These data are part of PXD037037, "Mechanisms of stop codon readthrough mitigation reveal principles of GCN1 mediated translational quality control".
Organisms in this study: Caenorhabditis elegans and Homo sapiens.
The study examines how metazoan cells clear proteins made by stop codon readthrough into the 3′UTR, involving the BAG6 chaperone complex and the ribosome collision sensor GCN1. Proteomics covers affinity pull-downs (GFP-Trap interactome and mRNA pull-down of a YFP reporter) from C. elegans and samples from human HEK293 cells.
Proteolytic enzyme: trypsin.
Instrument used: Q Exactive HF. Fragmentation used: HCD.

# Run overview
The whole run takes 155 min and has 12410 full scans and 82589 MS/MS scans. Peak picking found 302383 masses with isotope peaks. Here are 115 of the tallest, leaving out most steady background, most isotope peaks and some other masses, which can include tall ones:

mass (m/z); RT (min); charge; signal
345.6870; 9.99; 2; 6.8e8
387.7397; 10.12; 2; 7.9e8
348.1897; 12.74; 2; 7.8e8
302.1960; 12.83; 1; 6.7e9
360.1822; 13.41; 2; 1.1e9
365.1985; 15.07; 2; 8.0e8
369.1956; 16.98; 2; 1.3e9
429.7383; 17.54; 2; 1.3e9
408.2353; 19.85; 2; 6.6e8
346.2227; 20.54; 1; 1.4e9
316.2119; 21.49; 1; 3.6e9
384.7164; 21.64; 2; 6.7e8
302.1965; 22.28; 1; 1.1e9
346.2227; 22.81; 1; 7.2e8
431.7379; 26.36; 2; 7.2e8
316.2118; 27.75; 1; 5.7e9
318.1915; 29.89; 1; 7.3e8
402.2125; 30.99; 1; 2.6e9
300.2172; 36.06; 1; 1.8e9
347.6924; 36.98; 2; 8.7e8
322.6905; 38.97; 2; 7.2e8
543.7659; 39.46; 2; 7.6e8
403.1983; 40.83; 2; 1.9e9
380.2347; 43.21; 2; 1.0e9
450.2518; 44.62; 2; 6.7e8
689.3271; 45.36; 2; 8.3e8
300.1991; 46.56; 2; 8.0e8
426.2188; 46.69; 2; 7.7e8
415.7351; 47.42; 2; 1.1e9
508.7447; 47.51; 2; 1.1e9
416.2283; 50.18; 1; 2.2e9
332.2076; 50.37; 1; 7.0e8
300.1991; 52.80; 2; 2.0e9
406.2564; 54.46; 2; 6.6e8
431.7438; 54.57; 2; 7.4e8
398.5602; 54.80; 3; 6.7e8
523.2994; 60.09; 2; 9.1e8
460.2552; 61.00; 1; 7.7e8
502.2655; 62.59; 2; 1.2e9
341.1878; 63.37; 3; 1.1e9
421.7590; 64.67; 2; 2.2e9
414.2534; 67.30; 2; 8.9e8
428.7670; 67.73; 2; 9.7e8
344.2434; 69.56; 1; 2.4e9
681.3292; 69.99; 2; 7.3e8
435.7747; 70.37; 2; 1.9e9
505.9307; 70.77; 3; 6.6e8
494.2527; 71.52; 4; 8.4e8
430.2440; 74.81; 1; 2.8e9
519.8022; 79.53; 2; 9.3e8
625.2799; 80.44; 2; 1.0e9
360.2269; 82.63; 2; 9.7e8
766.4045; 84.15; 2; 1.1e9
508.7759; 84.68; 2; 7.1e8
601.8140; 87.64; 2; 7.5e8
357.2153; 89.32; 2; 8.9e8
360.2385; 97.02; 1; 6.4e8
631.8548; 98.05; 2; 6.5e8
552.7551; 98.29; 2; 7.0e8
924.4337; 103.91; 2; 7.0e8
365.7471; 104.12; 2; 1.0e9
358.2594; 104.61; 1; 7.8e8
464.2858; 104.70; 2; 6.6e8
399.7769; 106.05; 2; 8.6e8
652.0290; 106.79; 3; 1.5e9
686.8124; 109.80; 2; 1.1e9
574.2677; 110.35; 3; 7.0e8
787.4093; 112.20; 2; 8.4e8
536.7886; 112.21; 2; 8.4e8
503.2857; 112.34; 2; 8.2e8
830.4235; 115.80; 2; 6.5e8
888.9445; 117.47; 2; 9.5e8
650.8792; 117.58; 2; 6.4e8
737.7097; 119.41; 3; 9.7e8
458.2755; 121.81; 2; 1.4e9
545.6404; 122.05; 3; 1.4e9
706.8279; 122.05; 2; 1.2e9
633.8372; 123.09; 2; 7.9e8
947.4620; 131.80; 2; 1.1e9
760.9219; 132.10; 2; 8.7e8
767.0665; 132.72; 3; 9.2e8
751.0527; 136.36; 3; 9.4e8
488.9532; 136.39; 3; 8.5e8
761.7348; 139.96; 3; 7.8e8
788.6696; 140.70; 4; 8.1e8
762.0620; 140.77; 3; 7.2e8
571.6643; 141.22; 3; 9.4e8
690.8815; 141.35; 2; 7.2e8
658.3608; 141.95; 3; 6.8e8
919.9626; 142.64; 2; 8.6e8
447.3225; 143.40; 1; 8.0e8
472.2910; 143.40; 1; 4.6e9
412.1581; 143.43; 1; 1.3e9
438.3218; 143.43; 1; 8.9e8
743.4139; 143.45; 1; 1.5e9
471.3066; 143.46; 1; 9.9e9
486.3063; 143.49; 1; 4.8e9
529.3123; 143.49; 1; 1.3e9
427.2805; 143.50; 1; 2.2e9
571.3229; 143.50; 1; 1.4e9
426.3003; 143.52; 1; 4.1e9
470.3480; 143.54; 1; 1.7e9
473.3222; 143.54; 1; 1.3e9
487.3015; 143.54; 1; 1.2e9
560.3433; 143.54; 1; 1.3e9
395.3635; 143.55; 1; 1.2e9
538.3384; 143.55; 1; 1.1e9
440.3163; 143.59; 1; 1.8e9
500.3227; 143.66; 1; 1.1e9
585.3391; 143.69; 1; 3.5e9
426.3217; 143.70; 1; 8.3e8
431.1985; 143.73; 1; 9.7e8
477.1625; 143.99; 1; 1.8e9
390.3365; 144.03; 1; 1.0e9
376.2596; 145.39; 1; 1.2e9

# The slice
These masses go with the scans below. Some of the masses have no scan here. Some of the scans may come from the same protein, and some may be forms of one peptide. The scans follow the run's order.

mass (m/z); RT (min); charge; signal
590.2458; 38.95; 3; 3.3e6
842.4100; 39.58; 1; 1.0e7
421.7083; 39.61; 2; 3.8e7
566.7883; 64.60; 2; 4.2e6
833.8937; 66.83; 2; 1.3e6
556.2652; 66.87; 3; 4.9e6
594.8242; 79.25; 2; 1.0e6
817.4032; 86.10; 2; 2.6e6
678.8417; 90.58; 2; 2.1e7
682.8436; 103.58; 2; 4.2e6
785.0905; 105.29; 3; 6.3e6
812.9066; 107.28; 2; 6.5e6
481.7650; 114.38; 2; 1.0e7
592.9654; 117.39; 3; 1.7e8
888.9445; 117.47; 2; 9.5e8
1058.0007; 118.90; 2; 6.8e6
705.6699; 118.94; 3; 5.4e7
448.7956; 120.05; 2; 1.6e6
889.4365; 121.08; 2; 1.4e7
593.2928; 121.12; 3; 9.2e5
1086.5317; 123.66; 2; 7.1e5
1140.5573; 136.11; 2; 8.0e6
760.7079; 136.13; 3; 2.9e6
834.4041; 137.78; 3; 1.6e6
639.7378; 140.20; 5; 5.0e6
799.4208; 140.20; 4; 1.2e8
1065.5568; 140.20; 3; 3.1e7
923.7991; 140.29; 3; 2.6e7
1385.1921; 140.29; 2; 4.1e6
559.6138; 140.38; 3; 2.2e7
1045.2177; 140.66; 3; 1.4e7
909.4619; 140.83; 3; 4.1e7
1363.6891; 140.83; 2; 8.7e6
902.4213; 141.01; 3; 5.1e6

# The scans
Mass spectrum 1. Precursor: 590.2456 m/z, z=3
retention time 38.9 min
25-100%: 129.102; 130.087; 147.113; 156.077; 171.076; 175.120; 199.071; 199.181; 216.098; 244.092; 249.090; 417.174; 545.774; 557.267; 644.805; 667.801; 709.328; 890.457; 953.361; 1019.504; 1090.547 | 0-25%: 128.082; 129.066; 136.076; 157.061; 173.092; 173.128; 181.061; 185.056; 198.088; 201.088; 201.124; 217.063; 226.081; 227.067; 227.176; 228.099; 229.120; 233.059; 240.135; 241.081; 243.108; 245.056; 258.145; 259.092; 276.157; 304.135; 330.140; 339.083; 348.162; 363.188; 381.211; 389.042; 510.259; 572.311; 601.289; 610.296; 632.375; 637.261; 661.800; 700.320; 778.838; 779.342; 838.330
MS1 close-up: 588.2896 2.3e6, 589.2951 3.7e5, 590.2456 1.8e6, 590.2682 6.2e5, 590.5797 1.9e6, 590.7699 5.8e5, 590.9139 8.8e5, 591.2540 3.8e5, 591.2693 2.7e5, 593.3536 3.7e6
Peptide candidates: none found
Several fragments fit a peptide of similar m/z: LIDSNGYSSSH/2 at m/z 590.27, with 156.077 -> y1, 227.176 -> b2, 243.108 -> y2, 330.140 -> y3, 417.174 -> y4, 637.261 -> y6, 838.330 -> y8, 953.361 -> y9

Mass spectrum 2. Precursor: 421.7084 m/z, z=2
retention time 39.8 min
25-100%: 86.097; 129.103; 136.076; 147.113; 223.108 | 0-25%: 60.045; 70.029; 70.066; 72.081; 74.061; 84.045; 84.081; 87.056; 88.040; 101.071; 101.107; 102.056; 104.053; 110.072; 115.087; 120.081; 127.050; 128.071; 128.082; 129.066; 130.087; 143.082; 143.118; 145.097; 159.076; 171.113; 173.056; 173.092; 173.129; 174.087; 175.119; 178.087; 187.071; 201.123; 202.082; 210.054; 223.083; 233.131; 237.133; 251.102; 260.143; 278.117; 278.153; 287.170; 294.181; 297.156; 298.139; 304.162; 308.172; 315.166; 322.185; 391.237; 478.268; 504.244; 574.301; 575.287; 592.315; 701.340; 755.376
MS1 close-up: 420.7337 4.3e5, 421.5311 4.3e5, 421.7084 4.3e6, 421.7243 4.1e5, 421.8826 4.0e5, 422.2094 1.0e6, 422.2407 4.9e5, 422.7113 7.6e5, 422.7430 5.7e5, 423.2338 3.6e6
Peptide candidates:
- SYNSIMK 99%
Labelled peaks: 147.113 -> y1, 278.153 -> y2, 391.237 -> y3, 478.268 -> y4, 592.315 -> y5, 755.376 -> y6, 251.102 -> b2, 129.103 -> y1-H2O, 130.087 -> y1-NH3, 260.143 -> y2-H2O, 574.301 -> y5-H2O, 575.287 -> y5-NH3, 60.045 -> a1, 223.108 -> a2, 173.129 -> int(SI-CO), 174.087 -> int(NS-CO), 201.123 -> int(SI), 202.082 -> int(NS), 297.156 -> int(NSI-H2O), 315.166 -> int(NSI), 84.081 -> Imm-K-NH3, 86.097 -> Imm-L/I, 87.056 -> Imm-N, 101.107 -> Imm-K, 104.053 -> Imm-M, 136.076 -> Imm-Y

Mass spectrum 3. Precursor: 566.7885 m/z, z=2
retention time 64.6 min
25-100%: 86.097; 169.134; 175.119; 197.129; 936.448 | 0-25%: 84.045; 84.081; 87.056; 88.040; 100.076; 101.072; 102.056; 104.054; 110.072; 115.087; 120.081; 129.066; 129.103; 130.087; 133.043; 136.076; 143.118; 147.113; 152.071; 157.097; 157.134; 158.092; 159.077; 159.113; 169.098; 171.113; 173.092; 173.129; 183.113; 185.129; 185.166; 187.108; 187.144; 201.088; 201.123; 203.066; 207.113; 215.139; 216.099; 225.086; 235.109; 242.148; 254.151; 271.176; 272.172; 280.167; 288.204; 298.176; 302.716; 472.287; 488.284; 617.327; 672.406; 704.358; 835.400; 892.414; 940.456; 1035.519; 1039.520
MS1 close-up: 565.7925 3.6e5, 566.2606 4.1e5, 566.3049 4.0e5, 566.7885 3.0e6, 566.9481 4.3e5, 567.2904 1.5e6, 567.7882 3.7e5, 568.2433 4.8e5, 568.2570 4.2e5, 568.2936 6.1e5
Peptide candidates:
- PVTMSEAEIR 99%
Labelled peaks: 175.119 -> y1, 288.204 -> y2, 488.284 -> y4, 617.327 -> y5, 704.358 -> y6, 835.400 -> y7, 936.448 -> y8, 1035.519 -> y9, 197.129 -> b2, 298.176 -> b3, 158.092 -> y1-NH3, 271.176 -> y2-NH3, 280.167 -> b3-H2O, 940.456 -> b9-H2O, 169.134 -> a2, 173.092 -> int(EA-CO), 173.129 -> int(VT-CO), 183.113 -> int(VT-H2O), 201.088 -> int(EA), 201.123 -> int(VT), 84.045 -> Imm-E-H2O, 86.097 -> Imm-L/I, 102.056 -> Imm-E, 104.054 -> Imm-M

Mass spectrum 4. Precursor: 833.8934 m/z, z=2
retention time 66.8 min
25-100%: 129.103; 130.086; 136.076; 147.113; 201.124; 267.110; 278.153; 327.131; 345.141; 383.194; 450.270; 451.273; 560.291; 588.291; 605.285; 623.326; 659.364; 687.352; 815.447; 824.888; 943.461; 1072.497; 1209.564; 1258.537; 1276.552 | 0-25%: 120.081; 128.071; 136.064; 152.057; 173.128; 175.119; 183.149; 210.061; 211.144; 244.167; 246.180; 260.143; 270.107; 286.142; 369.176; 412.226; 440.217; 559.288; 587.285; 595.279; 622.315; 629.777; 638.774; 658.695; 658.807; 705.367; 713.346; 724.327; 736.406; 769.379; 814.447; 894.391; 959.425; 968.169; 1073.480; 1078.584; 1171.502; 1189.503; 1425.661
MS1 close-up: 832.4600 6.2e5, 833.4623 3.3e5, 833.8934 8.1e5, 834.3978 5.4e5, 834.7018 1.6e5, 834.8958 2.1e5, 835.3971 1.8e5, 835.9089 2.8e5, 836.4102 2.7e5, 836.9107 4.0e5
Peptide candidates:
- ESAGIHETSYNSIMK 99%
Labelled peaks: 147.113 -> y1, 278.153 -> y2, 943.461 -> y8, 1072.497 -> y9, 1209.564 -> y10, 605.285 -> y10^2, 769.379 -> y14^2, 345.141 -> b4, 595.279 -> b6, 724.327 -> b7, 1189.503 -> b11, 1276.552 -> b12, 638.774 -> b12^2, 129.103 -> y1-H2O, 130.086 -> y1-NH3, 260.143 -> y2-H2O, 270.107 -> b3-H2O, 327.131 -> b4-H2O, 440.217 -> b5-H2O, 894.391 -> b9-H2O, 1171.502 -> b11-H2O, 1258.537 -> b12-H2O, 629.777 -> b12-H2O^2, 824.888 -> prec-H2O^2, 173.128 -> int(SI-CO), 201.124 -> int(SI), 267.110 -> int(HE), 136.076 -> Imm-Y

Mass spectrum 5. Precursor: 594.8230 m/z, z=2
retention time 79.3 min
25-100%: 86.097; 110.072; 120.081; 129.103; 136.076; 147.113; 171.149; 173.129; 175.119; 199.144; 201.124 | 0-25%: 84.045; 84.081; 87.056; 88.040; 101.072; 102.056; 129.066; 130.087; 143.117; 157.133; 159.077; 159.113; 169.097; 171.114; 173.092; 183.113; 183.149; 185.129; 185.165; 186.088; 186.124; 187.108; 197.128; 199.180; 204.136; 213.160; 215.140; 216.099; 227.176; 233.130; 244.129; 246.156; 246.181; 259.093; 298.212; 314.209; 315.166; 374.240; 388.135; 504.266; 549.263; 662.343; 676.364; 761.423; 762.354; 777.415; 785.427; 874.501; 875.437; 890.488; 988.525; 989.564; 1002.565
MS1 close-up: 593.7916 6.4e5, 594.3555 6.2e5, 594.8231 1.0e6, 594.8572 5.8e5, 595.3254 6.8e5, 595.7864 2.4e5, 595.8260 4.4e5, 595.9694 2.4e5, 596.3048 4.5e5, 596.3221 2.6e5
Peptide candidates:
- TVLLEEEEVK 99%
Labelled peaks: 147.113 -> y1, 246.181 -> y2, 504.266 -> y4, 762.354 -> y6, 875.437 -> y7, 988.525 -> y8, 201.124 -> b2, 314.209 -> b3, 129.103 -> y1-H2O, 130.087 -> y1-NH3, 183.113 -> b2-H2O, 173.129 -> a2, 388.135 -> int(EEE), 84.045 -> Imm-E-H2O, 84.081 -> Imm-K-NH3, 86.097 -> Imm-L/I, 102.056 -> Imm-E
Further peaks fit a co-eluting peptide: SVGAIVITGSER/2 at m/z 594.84, with 175.119 -> y1, 187.108 -> b2, 244.129 -> b3, 315.166 -> b4, 549.263 -> y5, 874.501 -> y8, 1002.565 -> y10

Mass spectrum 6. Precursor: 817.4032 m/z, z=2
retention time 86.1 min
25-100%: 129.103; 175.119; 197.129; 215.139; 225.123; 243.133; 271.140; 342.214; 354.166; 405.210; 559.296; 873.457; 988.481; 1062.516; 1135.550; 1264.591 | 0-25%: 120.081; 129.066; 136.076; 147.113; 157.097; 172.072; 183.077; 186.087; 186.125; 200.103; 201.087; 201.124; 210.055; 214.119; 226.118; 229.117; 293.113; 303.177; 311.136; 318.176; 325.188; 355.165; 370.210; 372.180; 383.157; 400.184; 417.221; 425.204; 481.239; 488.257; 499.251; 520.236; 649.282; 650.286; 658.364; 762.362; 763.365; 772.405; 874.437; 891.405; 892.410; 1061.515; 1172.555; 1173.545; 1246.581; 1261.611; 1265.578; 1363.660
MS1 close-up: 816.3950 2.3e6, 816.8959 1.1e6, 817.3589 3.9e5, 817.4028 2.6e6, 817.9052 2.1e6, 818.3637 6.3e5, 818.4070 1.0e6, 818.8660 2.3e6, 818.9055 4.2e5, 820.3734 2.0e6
Peptide candidates:
- VGNVEFDTNVAANAGR 99%
Labelled peaks: 175.119 -> y1, 303.177 -> y3, 417.221 -> y4, 488.257 -> y5, 559.296 -> y6, 658.364 -> y7, 772.405 -> y8, 873.457 -> y9, 988.481 -> y10, 1135.550 -> y11, 1264.591 -> y12, 1363.660 -> y13, 157.097 -> b2, 271.140 -> b3, 370.210 -> b4, 499.251 -> b5, 1246.581 -> y12-H2O, 481.239 -> b5-H2O, 129.103 -> a2, 342.214 -> a4, 129.066 -> int(AG), 172.072 -> int(GN), 186.087 -> int(AN), 186.125 -> int(NV-CO), 201.124 -> int(VE-CO), 214.119 -> int(NV), 229.117 -> int(VE), 400.184 -> int(GNVE), 120.081 -> Imm-F
Further peaks fit a co-eluting peptide: ELEAQGLELEDSGNK/2 at m/z 816.39, with 147.113 -> y1, 243.133 -> b2, 318.176 -> y3, 372.180 -> b3, 405.210 -> y4, 520.236 -> y5, 649.282 -> y6, 762.362 -> y7, 891.405 -> y8, 1061.515 -> y10

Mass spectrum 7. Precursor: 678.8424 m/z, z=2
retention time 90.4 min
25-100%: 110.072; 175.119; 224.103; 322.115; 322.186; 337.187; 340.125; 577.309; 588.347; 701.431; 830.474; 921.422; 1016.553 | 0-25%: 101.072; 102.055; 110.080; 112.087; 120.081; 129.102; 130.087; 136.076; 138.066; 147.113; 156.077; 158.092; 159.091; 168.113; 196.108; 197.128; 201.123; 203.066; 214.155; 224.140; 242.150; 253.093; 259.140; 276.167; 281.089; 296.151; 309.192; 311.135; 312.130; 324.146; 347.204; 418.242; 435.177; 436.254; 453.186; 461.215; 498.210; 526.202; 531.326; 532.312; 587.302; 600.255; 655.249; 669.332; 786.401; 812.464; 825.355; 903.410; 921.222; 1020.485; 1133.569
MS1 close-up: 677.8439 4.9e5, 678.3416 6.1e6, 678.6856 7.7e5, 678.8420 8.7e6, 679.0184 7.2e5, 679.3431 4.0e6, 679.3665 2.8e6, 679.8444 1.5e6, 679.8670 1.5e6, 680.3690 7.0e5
Peptide candidates: none found

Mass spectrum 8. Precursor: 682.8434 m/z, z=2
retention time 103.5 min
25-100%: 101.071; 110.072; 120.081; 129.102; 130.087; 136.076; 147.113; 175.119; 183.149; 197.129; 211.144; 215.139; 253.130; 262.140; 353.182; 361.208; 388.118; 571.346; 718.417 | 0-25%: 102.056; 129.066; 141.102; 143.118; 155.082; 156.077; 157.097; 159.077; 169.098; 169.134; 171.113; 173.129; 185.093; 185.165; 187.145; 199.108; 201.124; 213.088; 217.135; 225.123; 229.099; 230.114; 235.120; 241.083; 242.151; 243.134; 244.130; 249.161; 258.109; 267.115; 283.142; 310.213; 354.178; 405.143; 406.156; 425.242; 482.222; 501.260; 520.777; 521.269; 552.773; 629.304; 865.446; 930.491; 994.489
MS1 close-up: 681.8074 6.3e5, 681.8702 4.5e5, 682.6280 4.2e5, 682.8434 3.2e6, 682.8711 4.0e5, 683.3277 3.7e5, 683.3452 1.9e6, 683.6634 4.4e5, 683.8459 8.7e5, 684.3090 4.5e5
Peptide candidates:
- EIQEM(ox)FPIVDK 99%
Labelled peaks: 147.113 -> y1, 262.140 -> y2, 361.208 -> y3, 571.346 -> y5, 718.417 -> y6, 865.446 -> y7, 994.489 -> y8, 243.134 -> b2, 129.102 -> y1-H2O, 130.087 -> y1-NH3, 244.130 -> y2-H2O, 930.491 -> y8-CH4SO, 552.773 -> y9-H2O^2, 225.123 -> b2-H2O, 353.182 -> b3-H2O, 482.222 -> b4-H2O, 102.056 -> a1, 215.139 -> a2, 183.149 -> int(PI-CO), 211.144 -> int(PI), 230.114 -> int(QE-CO), 242.151 -> int(IQ), 258.109 -> int(QE), 310.213 -> int(PIV), 405.143 -> int(QEM(ox)), 425.242 -> int(PIVD), 101.071 -> Imm-Q, 120.081 -> Imm-F

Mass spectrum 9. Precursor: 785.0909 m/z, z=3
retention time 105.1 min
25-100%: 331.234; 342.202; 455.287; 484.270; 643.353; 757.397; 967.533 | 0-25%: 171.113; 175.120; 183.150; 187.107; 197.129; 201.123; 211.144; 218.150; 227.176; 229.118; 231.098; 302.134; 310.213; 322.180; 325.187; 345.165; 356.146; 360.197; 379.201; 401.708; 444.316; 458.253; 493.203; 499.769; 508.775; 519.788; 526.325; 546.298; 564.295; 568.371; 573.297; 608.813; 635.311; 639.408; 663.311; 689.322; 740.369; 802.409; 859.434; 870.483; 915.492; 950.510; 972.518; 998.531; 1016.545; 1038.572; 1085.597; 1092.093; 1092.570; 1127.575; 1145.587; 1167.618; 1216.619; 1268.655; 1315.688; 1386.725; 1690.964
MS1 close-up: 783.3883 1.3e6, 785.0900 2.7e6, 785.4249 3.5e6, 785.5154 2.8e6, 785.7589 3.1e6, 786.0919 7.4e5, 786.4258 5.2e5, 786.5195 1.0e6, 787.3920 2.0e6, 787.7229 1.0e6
Peptide candidates:
- VAPEEHPVLLTEAPLNPK(cm)ANR 75%
- another sequence or form 25%
Labelled peaks: 175.120 -> y1, 360.197 -> y3, 546.298 -> y4, 643.353 -> y5, 322.180 -> y5^2, 757.397 -> y6, 379.201 -> y6^2, 870.483 -> y7, 967.533 -> y8, 484.270 -> y8^2, 1038.572 -> y9, 519.788 -> y9^2, 1167.618 -> y10, 1268.655 -> y11, 1690.964 -> y15, 171.113 -> b2, 663.311 -> b6, 859.434 -> b8, 972.518 -> b9, 1085.597 -> b10, 1315.688 -> b12, 1386.725 -> b13, 740.369 -> y6-NH3, 950.510 -> y8-NH3, 183.150 -> int(PL-CO), 197.129 -> int(PV), 211.144 -> int(PL), 227.176 -> int(LL), 231.098 -> int(TE), 302.134 -> int(TEA), 310.213 -> int(PVL), 325.187 -> int(PLN), 356.146 -> int(PEE), 493.203 -> int(PEEH), 689.322 -> int(PEEHPV)

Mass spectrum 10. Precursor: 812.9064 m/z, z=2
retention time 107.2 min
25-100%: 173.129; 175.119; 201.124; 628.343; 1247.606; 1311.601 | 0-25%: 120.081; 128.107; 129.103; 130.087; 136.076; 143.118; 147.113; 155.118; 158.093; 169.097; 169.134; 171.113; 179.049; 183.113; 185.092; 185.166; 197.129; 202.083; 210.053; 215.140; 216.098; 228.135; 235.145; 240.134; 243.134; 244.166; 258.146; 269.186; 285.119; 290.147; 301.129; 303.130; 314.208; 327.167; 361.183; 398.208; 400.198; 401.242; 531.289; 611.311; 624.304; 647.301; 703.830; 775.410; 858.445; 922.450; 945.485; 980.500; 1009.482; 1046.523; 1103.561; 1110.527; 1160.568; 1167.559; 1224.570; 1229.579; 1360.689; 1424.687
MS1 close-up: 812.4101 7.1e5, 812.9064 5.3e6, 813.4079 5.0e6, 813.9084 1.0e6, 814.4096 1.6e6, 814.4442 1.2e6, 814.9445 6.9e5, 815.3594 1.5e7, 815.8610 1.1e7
Peptide candidates:
- TVLSGGTSM(ox)FPGIADR 99%
Labelled peaks: 175.119 -> y1, 290.147 -> y2, 361.183 -> y3, 531.289 -> y5, 628.343 -> y6, 775.410 -> y7, 922.450 -> y8, 1009.482 -> y9, 1110.527 -> y10, 1167.559 -> y11, 1224.570 -> y12, 1311.601 -> y13, 1424.687 -> y14, 201.124 -> b2, 314.208 -> b3, 401.242 -> b4, 158.093 -> y1-NH3, 611.311 -> y6-NH3, 858.445 -> y8-CH4SO, 945.485 -> y9-CH4SO, 1046.523 -> y10-CH4SO, 1160.568 -> y12-CH4SO, 1247.606 -> y13-CH4SO, 647.301 -> y13-H2O^2, 1360.689 -> y14-CH4SO, 183.113 -> b2-H2O, 173.129 -> a2, 143.118 -> int(GI-CO), 171.113 -> int(GI), 202.083 -> int(SGG), 216.098 -> int(GGT), 240.134 -> int(LSG-H2O), 258.146 -> int(LSG), 303.130 -> int(SGGT), 120.081 -> Imm-F

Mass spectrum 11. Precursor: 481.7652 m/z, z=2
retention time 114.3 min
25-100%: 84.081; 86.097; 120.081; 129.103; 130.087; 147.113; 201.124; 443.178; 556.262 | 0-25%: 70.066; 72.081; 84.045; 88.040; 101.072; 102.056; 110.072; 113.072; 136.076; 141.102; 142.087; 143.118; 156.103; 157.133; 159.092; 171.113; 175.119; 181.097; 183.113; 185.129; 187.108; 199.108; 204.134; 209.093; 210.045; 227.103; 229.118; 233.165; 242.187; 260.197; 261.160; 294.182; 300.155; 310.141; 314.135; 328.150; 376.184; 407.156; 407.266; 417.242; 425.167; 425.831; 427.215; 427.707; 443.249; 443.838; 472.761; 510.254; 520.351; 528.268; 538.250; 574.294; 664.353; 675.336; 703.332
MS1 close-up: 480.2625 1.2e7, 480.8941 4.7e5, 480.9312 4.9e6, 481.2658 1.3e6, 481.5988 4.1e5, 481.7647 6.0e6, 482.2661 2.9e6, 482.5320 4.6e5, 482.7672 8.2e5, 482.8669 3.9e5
Peptide candidates:
- ETDPLFLK 40%
- another sequence or form 60%
Labelled peaks: 147.113 -> y1, 260.197 -> y2, 407.266 -> y3, 520.351 -> y4, 417.242 -> y7^2, 443.178 -> b4, 556.262 -> b5, 703.332 -> b6, 129.103 -> y1-H2O, 130.087 -> y1-NH3, 242.187 -> y2-H2O, 425.167 -> b4-H2O, 538.250 -> b5-H2O, 102.056 -> a1, 528.268 -> a5, 675.336 -> a6, 472.761 -> prec-H2O^2, 233.165 -> int(LF-CO), 261.160 -> int(LF), 314.135 -> int(TDP), 70.066 -> Imm-P, 84.045 -> Imm-E-H2O, 84.081 -> Imm-K-NH3, 86.097 -> Imm-L/I, 88.040 -> Imm-D, 120.081 -> Imm-F

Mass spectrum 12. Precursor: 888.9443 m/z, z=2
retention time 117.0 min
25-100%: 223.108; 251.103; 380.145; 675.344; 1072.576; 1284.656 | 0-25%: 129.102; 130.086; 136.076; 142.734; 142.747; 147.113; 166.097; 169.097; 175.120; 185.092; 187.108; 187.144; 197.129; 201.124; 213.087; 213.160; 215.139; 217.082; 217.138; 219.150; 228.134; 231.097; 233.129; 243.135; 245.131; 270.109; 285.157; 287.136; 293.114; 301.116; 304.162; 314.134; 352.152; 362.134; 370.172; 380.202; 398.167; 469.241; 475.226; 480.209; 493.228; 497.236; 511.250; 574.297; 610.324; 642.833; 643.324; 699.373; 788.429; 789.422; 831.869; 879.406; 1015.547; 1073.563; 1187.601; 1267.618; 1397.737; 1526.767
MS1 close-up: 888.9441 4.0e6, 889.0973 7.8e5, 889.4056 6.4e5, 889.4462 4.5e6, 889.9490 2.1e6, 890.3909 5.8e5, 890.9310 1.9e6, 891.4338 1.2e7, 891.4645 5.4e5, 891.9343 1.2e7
Peptide candidates:
- SYELPDGQVITVGNER 99%
Labelled peaks: 175.120 -> y1, 304.162 -> y2, 475.226 -> y4, 574.297 -> y5, 675.344 -> y6, 788.429 -> y7, 1015.547 -> y9, 1072.576 -> y10, 1187.601 -> y11, 1284.656 -> y12, 642.833 -> y12^2, 1397.737 -> y13, 699.373 -> y13^2, 1526.767 -> y14, 251.103 -> b2, 380.145 -> b3, 493.228 -> b4, 287.136 -> y2-NH3, 1267.618 -> y12-NH3, 362.134 -> b3-H2O, 223.108 -> a2, 352.152 -> a3, 185.092 -> int(PD-CO), 187.144 -> int(IT-CO), 197.129 -> int(IT-H2O), 201.124 -> int(TV), 213.087 -> int(PD), 213.160 -> int(VI), 215.139 -> int(IT), 228.134 -> int(QV), 243.135 -> int(EL), 270.109 -> int(PDG), 285.157 -> int(GQV), 293.114 -> int(YE), 301.116 -> int(DGQ), 398.167 -> int(PDGQ), 497.236 -> int(PDGQV), 610.324 -> int(PDGQVI), 136.076 -> Imm-Y

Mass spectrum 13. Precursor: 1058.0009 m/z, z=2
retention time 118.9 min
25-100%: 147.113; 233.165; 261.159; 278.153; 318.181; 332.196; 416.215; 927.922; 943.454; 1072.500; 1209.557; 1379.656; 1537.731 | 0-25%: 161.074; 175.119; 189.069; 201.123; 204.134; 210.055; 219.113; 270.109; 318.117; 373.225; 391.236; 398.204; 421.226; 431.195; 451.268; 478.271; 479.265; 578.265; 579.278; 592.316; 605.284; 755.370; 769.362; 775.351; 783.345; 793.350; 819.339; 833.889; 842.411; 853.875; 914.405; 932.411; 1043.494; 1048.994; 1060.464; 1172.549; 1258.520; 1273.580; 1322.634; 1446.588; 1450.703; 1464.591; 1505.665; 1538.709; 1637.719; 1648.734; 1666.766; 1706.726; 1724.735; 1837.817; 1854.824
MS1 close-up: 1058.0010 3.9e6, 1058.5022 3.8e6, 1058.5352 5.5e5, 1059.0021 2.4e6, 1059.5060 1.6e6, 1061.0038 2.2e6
Compared with scan 4, this peptide measures about 448.21 Da heavier. Recurring here: that scan's y1, y2, y8, y9, y10, y10^2 and y14^2. Shifted by that mass: scan 4's b4 to 793.350 (b8 here), b6 to 1043.494 (b10 here), b7 to 1172.549 (b11 here), b11 to 1637.719 (b15 here), b12 to 1724.735 (b16 here).
Peptide candidates:
- FLGMESAGIHETSYNSIMK 99%
Labelled peaks: 147.113 -> y1, 278.153 -> y2, 391.236 -> y3, 478.271 -> y4, 592.316 -> y5, 755.370 -> y6, 842.411 -> y7, 943.454 -> y8, 1072.500 -> y9, 1209.557 -> y10, 605.284 -> y10^2, 1322.634 -> y11, 1379.656 -> y12, 1450.703 -> y13, 1537.731 -> y14, 769.362 -> y14^2, 1666.766 -> y15, 833.889 -> y15^2, 1854.824 -> y17, 927.922 -> y17^2, 261.159 -> b2, 318.181 -> b3, 578.265 -> b5, 793.350 -> b8, 1043.494 -> b10, 1172.549 -> b11, 1273.580 -> b12, 1637.719 -> b15, 1724.735 -> b16, 1837.817 -> b17, 373.225 -> y3-H2O, 1648.734 -> y15-H2O, 775.351 -> b8-H2O, 1505.665 -> b14-H2O, 1706.726 -> b16-H2O, 853.875 -> b16-H2O^2, 233.165 -> a2, 1048.994 -> prec-H2O^2, 161.074 -> int(GM-CO), 189.069 -> int(GM), 201.123 -> int(SI), 431.195 -> int(LGME)

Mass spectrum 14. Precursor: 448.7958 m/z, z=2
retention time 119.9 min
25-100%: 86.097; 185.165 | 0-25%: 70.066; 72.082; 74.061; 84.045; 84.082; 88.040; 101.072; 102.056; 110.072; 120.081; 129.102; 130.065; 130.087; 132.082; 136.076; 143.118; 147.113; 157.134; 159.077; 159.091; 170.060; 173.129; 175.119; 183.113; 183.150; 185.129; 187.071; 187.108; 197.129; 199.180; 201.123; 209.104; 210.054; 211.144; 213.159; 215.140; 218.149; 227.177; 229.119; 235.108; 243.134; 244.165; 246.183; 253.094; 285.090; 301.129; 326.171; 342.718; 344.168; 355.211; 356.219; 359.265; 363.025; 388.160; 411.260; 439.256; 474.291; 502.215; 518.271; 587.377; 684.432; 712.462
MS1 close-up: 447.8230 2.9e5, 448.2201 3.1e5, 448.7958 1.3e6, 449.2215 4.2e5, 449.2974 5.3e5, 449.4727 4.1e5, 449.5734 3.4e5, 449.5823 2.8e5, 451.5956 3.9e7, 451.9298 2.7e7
Peptide candidates:
- ALEILLPK 75%
- another sequence or form 25%
Labelled peaks: 147.113 -> y1, 244.165 -> y2, 712.462 -> y6, 185.129 -> b2, 129.102 -> y1-H2O, 130.087 -> y1-NH3, 157.134 -> a2, 356.219 -> int(LEI), 70.066 -> Imm-P, 84.045 -> Imm-E-H2O, 84.082 -> Imm-K-NH3, 86.097 -> Imm-L/I, 102.056 -> Imm-E

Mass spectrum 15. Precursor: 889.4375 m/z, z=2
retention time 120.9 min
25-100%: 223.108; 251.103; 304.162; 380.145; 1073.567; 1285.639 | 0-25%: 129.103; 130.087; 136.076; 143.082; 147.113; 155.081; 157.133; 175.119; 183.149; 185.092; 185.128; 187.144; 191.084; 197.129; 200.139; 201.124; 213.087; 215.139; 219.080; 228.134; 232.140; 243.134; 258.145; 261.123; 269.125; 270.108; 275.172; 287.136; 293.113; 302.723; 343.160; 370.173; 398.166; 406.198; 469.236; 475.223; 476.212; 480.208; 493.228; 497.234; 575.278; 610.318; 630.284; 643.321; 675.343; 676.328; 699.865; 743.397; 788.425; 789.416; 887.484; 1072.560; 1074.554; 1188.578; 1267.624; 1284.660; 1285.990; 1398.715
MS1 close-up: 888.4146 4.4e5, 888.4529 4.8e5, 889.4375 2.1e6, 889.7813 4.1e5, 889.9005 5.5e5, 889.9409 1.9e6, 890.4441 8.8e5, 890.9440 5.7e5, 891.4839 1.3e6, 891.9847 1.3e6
Compared with scan 12, this peptide measures about 0.99 Da heavier. Shared peaks include scan 12's b2, b3, b4, y1 and y2. Shifted by that mass: that scan's y4 to 476.212, y5 to 575.278, y6 to 676.328, y7 to 789.416, y10 to 1073.567.
Peptide candidates:
- SYELPDGQVITVGN(deam)ER 99%
Labelled peaks: 175.119 -> y1, 304.162 -> y2, 476.212 -> y4, 575.278 -> y5, 676.328 -> y6, 789.416 -> y7, 1073.567 -> y10, 1188.578 -> y11, 1285.639 -> y12, 643.321 -> y12^2, 1398.715 -> y13, 699.865 -> y13^2, 251.103 -> b2, 380.145 -> b3, 493.228 -> b4, 287.136 -> y2-NH3, 1267.624 -> y12-H2O, 475.223 -> b4-H2O, 1284.660 -> b12-H2O, 223.108 -> a2, 185.092 -> int(PD-CO), 187.144 -> int(IT-CO), 197.129 -> int(IT-H2O), 200.139 -> int(QV-CO), 201.124 -> int(TV), 213.087 -> int(PD), 215.139 -> int(IT), 228.134 -> int(QV), 243.134 -> int(EL), 258.145 -> int(TVG), 270.108 -> int(PDG), 293.113 -> int(YE), 398.166 -> int(PDGQ), 406.198 -> int(YEL), 497.234 -> int(PDGQV), 610.318 -> int(PDGQVI), 136.076 -> Imm-Y

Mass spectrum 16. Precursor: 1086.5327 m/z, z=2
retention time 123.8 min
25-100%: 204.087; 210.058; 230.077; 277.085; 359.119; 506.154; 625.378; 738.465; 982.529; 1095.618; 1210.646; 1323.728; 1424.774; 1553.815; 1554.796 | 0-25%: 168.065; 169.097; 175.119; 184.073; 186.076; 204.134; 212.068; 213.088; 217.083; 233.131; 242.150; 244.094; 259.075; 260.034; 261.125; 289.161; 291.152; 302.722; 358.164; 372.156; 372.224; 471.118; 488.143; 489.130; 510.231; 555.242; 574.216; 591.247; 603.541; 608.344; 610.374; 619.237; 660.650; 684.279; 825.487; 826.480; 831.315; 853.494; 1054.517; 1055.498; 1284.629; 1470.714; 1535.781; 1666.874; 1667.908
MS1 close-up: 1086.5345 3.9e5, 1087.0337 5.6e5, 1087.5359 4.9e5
Peptide candidates:
- DNEM(ox)LETIDIEDLPRPQK 99%
Labelled peaks: 372.224 -> y3, 625.378 -> y5, 738.465 -> y6, 853.494 -> y7, 982.529 -> y8, 1095.618 -> y9, 1210.646 -> y10, 1323.728 -> y11, 1424.774 -> y12, 1553.815 -> y13, 230.077 -> b2, 359.119 -> b3, 506.154 -> b4, 619.237 -> b5, 608.344 -> y5-NH3, 212.068 -> b2-H2O, 488.143 -> b4-H2O, 489.130 -> b4-NH3, 555.242 -> b5-CH4SO, 684.279 -> b6-CH4SO, 831.315 -> b7-H2O, 591.247 -> a5, 233.131 -> int(M(ox)L-CO), 244.094 -> int(NE), 259.075 -> int(EM(ox)-H2O), 261.125 -> int(M(ox)L), 277.085 -> int(EM(ox)), 358.164 -> int(DIE)

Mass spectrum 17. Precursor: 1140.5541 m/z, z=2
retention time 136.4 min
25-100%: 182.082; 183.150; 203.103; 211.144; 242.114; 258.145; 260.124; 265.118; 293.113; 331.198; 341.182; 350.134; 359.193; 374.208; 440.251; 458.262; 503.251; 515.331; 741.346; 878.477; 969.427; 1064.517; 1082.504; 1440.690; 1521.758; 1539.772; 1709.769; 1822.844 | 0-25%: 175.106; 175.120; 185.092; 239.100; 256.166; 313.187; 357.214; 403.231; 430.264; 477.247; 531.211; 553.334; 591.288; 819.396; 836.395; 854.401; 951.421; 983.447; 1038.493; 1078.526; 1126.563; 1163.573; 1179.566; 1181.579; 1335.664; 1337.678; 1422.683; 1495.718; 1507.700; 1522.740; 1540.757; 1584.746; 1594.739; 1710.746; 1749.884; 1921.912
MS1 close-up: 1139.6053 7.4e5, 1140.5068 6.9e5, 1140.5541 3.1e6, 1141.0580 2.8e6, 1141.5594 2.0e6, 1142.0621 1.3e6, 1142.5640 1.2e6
Peptide candidates:
- TTGVVLDSGDGVTHTVPIYEGY 99%
Labelled peaks: 182.082 -> y1, 239.100 -> y2, 531.211 -> y4, 741.346 -> y6, 1078.526 -> y9, 1179.566 -> y10, 1335.664 -> y12, 1507.700 -> y14, 1594.739 -> y15, 1709.769 -> y16, 1822.844 -> y17, 1921.912 -> y18, 203.103 -> b2, 260.124 -> b3, 359.193 -> b4, 458.262 -> b5, 1440.690 -> b15, 1539.772 -> b16, 1749.884 -> b18, 350.134 -> y3-H2O, 185.092 -> b2-H2O, 242.114 -> b3-H2O, 341.182 -> b4-H2O, 440.251 -> b5-H2O, 553.334 -> b6-H2O, 1422.683 -> b15-H2O, 1521.758 -> b16-H2O, 175.106 -> a2, 331.198 -> a4, 430.264 -> a5, 183.150 -> int(PI-CO), 211.144 -> int(PI), 256.166 -> int(GVV), 258.145 -> int(TGV), 265.118 -> int(YE-CO), 293.113 -> int(YE), 357.214 -> int(TGVV), 374.208 -> int(PIY), 503.251 -> int(PIYE)

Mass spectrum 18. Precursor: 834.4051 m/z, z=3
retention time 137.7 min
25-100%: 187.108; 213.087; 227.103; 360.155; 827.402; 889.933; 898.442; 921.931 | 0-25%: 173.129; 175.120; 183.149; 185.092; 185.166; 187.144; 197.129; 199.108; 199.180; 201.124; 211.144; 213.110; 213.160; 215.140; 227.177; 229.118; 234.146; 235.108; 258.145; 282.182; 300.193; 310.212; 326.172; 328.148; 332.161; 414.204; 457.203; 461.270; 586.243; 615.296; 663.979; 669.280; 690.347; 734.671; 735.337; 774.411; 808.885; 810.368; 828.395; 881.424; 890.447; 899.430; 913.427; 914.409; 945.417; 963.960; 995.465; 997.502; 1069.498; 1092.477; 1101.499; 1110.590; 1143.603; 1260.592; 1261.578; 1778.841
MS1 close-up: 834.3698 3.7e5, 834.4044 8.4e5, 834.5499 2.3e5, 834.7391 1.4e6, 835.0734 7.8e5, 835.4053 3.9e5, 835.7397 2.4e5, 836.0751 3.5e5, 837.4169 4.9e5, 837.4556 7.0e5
Peptide candidates:
- SVLPDFPETEEM(ox)LVAHNDNLSK 99%
Labelled peaks: 234.146 -> y2, 461.270 -> y4, 690.347 -> y6, 827.402 -> y7, 414.204 -> y7^2, 898.442 -> y8, 997.502 -> y9, 1110.590 -> y10, 808.885 -> y14^2, 921.931 -> y16^2, 995.465 -> y17^2, 1101.499 -> y19^2, 734.671 -> y19^3, 187.108 -> b2, 300.193 -> b3, 810.368 -> y7-NH3, 889.933 -> y16-CH4SO^2, 913.427 -> y16-NH3^2, 282.182 -> b3-H2O, 828.395 -> prec-H2O^3, 310.212 -> int(VLP), 326.172 -> int(LPD), 328.148 -> int(PET), 360.155 -> int(PDF), 457.203 -> int(NDNL)

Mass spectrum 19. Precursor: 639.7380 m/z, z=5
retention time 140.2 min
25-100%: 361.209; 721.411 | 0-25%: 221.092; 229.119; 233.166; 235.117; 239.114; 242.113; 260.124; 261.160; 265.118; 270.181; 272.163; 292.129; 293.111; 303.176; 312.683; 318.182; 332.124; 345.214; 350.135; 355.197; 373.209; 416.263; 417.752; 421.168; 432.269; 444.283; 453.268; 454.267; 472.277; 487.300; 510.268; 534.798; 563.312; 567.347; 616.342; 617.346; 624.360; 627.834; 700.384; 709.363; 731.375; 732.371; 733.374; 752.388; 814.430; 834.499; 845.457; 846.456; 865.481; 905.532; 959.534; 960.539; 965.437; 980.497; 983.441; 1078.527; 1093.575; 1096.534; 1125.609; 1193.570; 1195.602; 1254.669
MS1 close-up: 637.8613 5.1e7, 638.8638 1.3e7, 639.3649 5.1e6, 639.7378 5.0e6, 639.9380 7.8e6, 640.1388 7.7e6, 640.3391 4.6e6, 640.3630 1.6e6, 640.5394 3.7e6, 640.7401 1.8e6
Peptide candidates:
- TTGIVLDTGDGVTHTVPIYEGYALPHAIQR 99%
Labelled peaks: 303.176 -> y2, 416.263 -> y3, 487.300 -> y4, 624.360 -> y5, 312.683 -> y5^2, 721.411 -> y6, 361.209 -> y6^2, 834.499 -> y7, 417.752 -> y7^2, 905.532 -> y8, 453.268 -> y8^2, 534.798 -> y9^2, 1125.609 -> y10, 563.312 -> y10^2, 1254.669 -> y11, 627.834 -> y11^2, 709.363 -> y12^2, 814.430 -> y14^2, 260.124 -> b3, 373.209 -> b4, 472.277 -> b5, 700.384 -> b7, 242.113 -> b3-H2O, 355.197 -> b4-H2O, 454.267 -> b5-H2O, 567.347 -> b6-H2O, 345.214 -> a4, 444.283 -> a5, 221.092 -> int(GY), 229.119 -> int(LD), 235.117 -> int(PH), 239.114 -> int(TH), 265.118 -> int(YE-CO), 270.181 -> int(GIV), 272.163 -> int(TGI), 292.129 -> int(GYA), 293.111 -> int(YE), 332.124 -> int(YEG-H2O), 350.135 -> int(YEG)

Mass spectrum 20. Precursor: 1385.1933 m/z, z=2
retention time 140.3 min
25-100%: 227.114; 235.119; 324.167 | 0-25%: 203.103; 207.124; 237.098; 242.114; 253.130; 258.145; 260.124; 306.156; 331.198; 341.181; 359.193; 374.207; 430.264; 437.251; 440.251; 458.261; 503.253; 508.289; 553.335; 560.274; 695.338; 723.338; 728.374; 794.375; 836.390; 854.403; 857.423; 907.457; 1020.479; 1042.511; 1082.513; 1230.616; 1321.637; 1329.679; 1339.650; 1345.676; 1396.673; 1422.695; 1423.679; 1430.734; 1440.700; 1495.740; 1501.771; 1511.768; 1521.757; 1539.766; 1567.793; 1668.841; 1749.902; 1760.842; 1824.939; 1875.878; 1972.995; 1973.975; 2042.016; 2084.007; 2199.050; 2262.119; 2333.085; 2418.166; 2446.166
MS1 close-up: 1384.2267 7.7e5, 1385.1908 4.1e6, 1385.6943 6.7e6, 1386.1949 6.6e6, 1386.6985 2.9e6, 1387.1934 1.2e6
Relative to scan 17, the neutral mass is about 489.28 Da heavier. Shared peaks include that scan's b2, b3, b4, b5, b15, b16 and b18. Moved by the same mass: scan 17's y2 to 728.374 (y7 here), y4 to 1020.479 (y9 here), y6 to 1230.616 (y11 here), y9 to 1567.793 (y14 here), y10 to 1668.841 (y15 here).
Peptide candidates:
- TTGVVLDSGDGVTHTVPIYEGYALPHA 99%
Labelled peaks: 227.114 -> y2, 324.167 -> y3, 437.251 -> y4, 508.289 -> y5, 728.374 -> y7, 857.423 -> y8, 1020.479 -> y9, 1230.616 -> y11, 1329.679 -> y12, 1430.734 -> y13, 1567.793 -> y14, 1668.841 -> y15, 1824.939 -> y17, 2084.007 -> y20, 1042.511 -> y20^2, 2199.050 -> y21, 203.103 -> b2, 260.124 -> b3, 359.193 -> b4, 458.261 -> b5, 1339.650 -> b14, 1440.700 -> b15, 1539.766 -> b16, 1749.902 -> b18, 2042.016 -> b20, 306.156 -> y3-H2O, 242.114 -> b3-H2O, 341.181 -> b4-H2O, 440.251 -> b5-H2O, 553.335 -> b6-H2O, 1321.637 -> b14-H2O, 1422.695 -> b15-H2O, 1521.757 -> b16-H2O, 331.198 -> a4, 430.264 -> a5, 1511.768 -> a16, 207.124 -> int(PH-CO), 235.119 -> int(PH), 258.145 -> int(TGV), 374.207 -> int(PIY), 503.253 -> int(PIYE), 560.274 -> int(PIYEG), 723.338 -> int(PIYEGY)

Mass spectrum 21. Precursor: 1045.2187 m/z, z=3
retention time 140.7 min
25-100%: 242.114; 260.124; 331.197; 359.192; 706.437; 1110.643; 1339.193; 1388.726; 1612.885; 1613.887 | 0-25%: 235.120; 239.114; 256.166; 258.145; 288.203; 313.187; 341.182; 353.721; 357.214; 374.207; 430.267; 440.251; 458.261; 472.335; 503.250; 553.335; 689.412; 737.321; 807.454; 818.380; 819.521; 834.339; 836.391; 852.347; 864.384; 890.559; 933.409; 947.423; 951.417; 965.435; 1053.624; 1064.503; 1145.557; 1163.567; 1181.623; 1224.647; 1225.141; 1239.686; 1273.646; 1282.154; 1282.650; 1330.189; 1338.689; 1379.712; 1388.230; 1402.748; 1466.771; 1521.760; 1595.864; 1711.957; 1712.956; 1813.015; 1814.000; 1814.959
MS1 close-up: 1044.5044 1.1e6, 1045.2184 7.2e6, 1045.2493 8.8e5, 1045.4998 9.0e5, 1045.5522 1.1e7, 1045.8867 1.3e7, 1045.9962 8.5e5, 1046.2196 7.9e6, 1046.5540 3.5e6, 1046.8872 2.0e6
Peptide candidates:
- TTGVVLDSGD(-h2o)GVTHTVPIYEGYALPHAILR 45%
- TTGVVLDS(-h2o)GDGVTHTVPIYEGYALPHAILR 20%
- TTGVVLDSGDGVT(-h2o)HTVPIYEGYALPHAILR 15%
- TTGVVLD(-h2o)SGDGVTHTVPIYEGYALPHAILR 5%
- another sequence or form 15%
The site of the modification is ambiguous.
Labelled peaks, taking the likeliest candidate: 288.203 -> y2, 706.437 -> y6, 353.721 -> y6^2, 819.521 -> y7, 890.559 -> y8, 1053.624 -> y9, 1110.643 -> y10, 1239.686 -> y11, 1402.748 -> y12, 1612.885 -> y14, 1711.957 -> y15, 1813.015 -> y16, 1224.647 -> y23^2, 1282.154 -> y24^2, 1338.689 -> y25^2, 1388.230 -> y26^2, 260.124 -> b3, 359.192 -> b4, 458.261 -> b5, 1521.760 -> b16, 689.412 -> y6-NH3, 1595.864 -> y14-NH3, 1273.646 -> y24-NH3^2, 1330.189 -> y25-NH3^2, 1379.712 -> y26-NH3^2, 242.114 -> b3-H2O, 341.182 -> b4-H2O, 440.251 -> b5-H2O, 553.335 -> b6-H2O, 331.197 -> a4, 430.267 -> a5, 235.120 -> int(PH), 239.114 -> int(TH), 256.166 -> int(GVV), 258.145 -> int(TGV), 357.214 -> int(TGVV), 374.207 -> int(PIY), 503.250 -> int(PIYE), 1225.141 -> y23^2 iso1, 1282.650 -> y24^2 iso1, 1339.193 -> y25^2 iso1, 1613.887 -> y14 iso1, 1712.956 -> y15 iso1

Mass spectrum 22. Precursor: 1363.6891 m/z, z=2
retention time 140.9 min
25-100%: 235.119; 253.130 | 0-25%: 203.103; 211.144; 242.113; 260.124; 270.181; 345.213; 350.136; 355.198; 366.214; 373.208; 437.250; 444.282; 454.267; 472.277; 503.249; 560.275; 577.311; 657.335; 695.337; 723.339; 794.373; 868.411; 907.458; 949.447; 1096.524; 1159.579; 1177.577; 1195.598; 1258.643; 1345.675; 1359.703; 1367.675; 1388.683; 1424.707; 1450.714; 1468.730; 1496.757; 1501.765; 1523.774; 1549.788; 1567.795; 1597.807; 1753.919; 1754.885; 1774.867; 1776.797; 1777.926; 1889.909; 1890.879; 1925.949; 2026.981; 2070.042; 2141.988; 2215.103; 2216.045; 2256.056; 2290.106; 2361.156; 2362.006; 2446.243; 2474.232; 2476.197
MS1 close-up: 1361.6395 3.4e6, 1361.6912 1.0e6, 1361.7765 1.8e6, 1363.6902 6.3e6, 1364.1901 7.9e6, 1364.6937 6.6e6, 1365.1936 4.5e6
Against scan 19, the neutral mass is about 468.29 Da lighter. Recurring here: scan 19's b3, b4 and b5. Shifted by that mass: that scan's y7 to 366.214 (y3 here), y8 to 437.250 (y4 here), y10 to 657.335 (y6 here).
Peptide candidates:
- TTGIVLDTGDGVTHTVPIYEGYALPH 99%
Labelled peaks: 253.130 -> y2, 366.214 -> y3, 437.250 -> y4, 657.335 -> y6, 949.447 -> y8, 1159.579 -> y10, 1258.643 -> y11, 1359.703 -> y12, 1496.757 -> y13, 1597.807 -> y14, 1753.919 -> y16, 1925.949 -> y18, 2026.981 -> y19, 2141.988 -> y20, 1177.577 -> y22^2, 203.103 -> b2, 260.124 -> b3, 373.208 -> b4, 472.277 -> b5, 1367.675 -> b14, 1468.730 -> b15, 1567.795 -> b16, 1777.926 -> b18, 2070.042 -> b20, 2290.106 -> b22, 2361.156 -> b23, 2474.232 -> b24, 235.119 -> y2-H2O, 242.113 -> b3-H2O, 355.198 -> b4-H2O, 454.267 -> b5-H2O, 1450.714 -> b15-H2O, 1549.788 -> b16-H2O, 345.213 -> a4, 444.282 -> a5, 2446.243 -> a24, 211.144 -> int(PI), 270.181 -> int(GIV), 350.136 -> int(YEG), 503.249 -> int(PIYE), 560.275 -> int(PIYEG), 723.339 -> int(PIYEGY)

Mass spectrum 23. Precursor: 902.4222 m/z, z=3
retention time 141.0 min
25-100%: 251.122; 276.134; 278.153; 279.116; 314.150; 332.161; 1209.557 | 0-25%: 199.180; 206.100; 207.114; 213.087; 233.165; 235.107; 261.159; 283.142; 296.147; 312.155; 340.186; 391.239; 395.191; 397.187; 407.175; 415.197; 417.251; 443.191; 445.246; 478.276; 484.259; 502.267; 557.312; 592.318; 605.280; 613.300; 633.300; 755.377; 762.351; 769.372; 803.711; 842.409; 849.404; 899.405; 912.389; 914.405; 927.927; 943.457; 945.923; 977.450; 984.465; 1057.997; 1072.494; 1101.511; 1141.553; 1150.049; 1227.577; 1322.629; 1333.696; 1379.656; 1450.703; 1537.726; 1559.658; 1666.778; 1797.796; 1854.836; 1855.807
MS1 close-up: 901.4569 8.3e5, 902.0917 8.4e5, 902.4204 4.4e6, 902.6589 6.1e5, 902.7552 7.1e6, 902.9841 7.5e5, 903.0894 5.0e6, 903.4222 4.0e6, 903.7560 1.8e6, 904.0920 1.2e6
Relative to scan 13, the neutral mass is about 590.26 Da heavier. Shared peaks include scan 13's y11, y12, y13, y14, y14^2, y15, y17 and y17^2.
Peptide candidates:
- MFQPSFLGMESAGIHETSYNSIMK 99%
Labelled peaks: 278.153 -> y2, 391.239 -> y3, 478.276 -> y4, 592.318 -> y5, 755.377 -> y6, 842.409 -> y7, 943.457 -> y8, 1072.494 -> y9, 1209.557 -> y10, 605.280 -> y10^2, 1322.629 -> y11, 1379.656 -> y12, 1450.703 -> y13, 1537.726 -> y14, 769.372 -> y14^2, 1666.778 -> y15, 1797.796 -> y16, 899.405 -> y16^2, 1854.836 -> y17, 927.927 -> y17^2, 984.465 -> y18^2, 1057.997 -> y19^2, 1101.511 -> y20^2, 1150.049 -> y21^2, 279.116 -> b2, 407.175 -> b3, 251.122 -> a2, 207.114 -> int(SF-CO), 233.165 -> int(FL-CO), 235.107 -> int(SF), 261.159 -> int(FL), 276.134 -> int(FQ), 314.150 -> int(PSF-H2O), 332.161 -> int(PSF), 445.246 -> int(PSFL), 502.267 -> int(PSFLG)

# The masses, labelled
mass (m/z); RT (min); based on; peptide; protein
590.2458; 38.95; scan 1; not assigned; -
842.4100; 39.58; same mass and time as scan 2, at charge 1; SYNSIMK; act-1 (or a close relative)
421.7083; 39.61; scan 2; SYNSIMK; act-1 (or a close relative)
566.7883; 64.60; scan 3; PVTMSEAEIR; gsp-1
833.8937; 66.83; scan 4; ESAGIHETSYNSIMK; act-1 (or a close relative)
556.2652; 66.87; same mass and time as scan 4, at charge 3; ESAGIHETSYNSIMK; act-1 (or a close relative)
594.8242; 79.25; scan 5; TVLLEEEEVK; NADP-dependent oxidoreductase domain-containing protein (P91998)
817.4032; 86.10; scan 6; VGNVEFDTNVAANAGR; tli-1
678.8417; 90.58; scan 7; not assigned; -
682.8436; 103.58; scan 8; EIQEM(ox)FPIVDK; tli-1
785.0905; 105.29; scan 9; VAPEEHPVLLTEAPLNPK(cm)ANR (uncertain); act-1 (or a close relative), if the peptide is right
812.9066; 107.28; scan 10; TVLSGGTSM(ox)FPGIADR; a variant or close relative of act-1
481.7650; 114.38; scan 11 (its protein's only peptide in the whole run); ETDPLFLK (only a guess); che-2, if the peptide is right (rests on one peptide)
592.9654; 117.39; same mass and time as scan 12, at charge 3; SYELPDGQVITVGNER; act-1 (or a close relative)
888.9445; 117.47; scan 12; SYELPDGQVITVGNER; act-1 (or a close relative)
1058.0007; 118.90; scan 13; FLGMESAGIHETSYNSIMK; act-1 (or a close relative)
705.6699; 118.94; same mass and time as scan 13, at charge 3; FLGMESAGIHETSYNSIMK; act-1 (or a close relative)
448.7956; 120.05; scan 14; ALEILLPK (uncertain); NADP-dependent oxidoreductase domain-containing protein (P91998), if the peptide is right
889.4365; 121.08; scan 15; SYELPDGQVITVGN(deam)ER; act-1 (or a close relative)
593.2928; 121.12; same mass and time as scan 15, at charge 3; SYELPDGQVITVGN(deam)ER; act-1 (or a close relative)
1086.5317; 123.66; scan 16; DNEM(ox)LETIDIEDLPRPQK; coa-3
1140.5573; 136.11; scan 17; TTGVVLDSGDGVTHTVPIYEGY; act-1 (or a close relative)
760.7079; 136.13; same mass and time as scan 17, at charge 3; TTGVVLDSGDGVTHTVPIYEGY; act-1 (or a close relative)
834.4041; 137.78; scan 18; SVLPDFPETEEM(ox)LVAHNDNLSK; F59G1.3
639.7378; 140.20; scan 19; TTGIVLDTGDGVTHTVPIYEGYALPHAIQR; a variant or close relative of act-1
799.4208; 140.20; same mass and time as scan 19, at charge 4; TTGIVLDTGDGVTHTVPIYEGYALPHAIQR; a variant or close relative of act-1
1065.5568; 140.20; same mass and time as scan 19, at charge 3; TTGIVLDTGDGVTHTVPIYEGYALPHAIQR; a variant or close relative of act-1
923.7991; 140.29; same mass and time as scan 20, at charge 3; TTGVVLDSGDGVTHTVPIYEGYALPHA; act-1 (or a close relative)
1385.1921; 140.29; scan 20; TTGVVLDSGDGVTHTVPIYEGYALPHA; act-1 (or a close relative)
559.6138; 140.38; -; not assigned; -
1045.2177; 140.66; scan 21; TTGVVLDSGD(-h2o)GVTHTVPIYEGYALPHAILR (only a guess); act-1 (or a close relative), if the peptide is right
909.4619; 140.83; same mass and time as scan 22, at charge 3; TTGIVLDTGDGVTHTVPIYEGYALPH; a variant or close relative of act-1
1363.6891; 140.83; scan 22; TTGIVLDTGDGVTHTVPIYEGYALPH; a variant or close relative of act-1
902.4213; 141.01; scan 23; MFQPSFLGMESAGIHETSYNSIMK; act-1

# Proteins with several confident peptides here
- Scans 2, 4, 10, 12, 13, 15, 17, 19, 20, 22 and 23: 10 peptides of Actin-1 (act-1, P0DM41) or of its close relatives. Scans 9 and 21 may belong here too.
- Scans 6 and 8: 2 peptides of CUE domain-containing protein (tli-1, Q93565). These scans cover residues 80-95 and 202-212 of its 243 residues.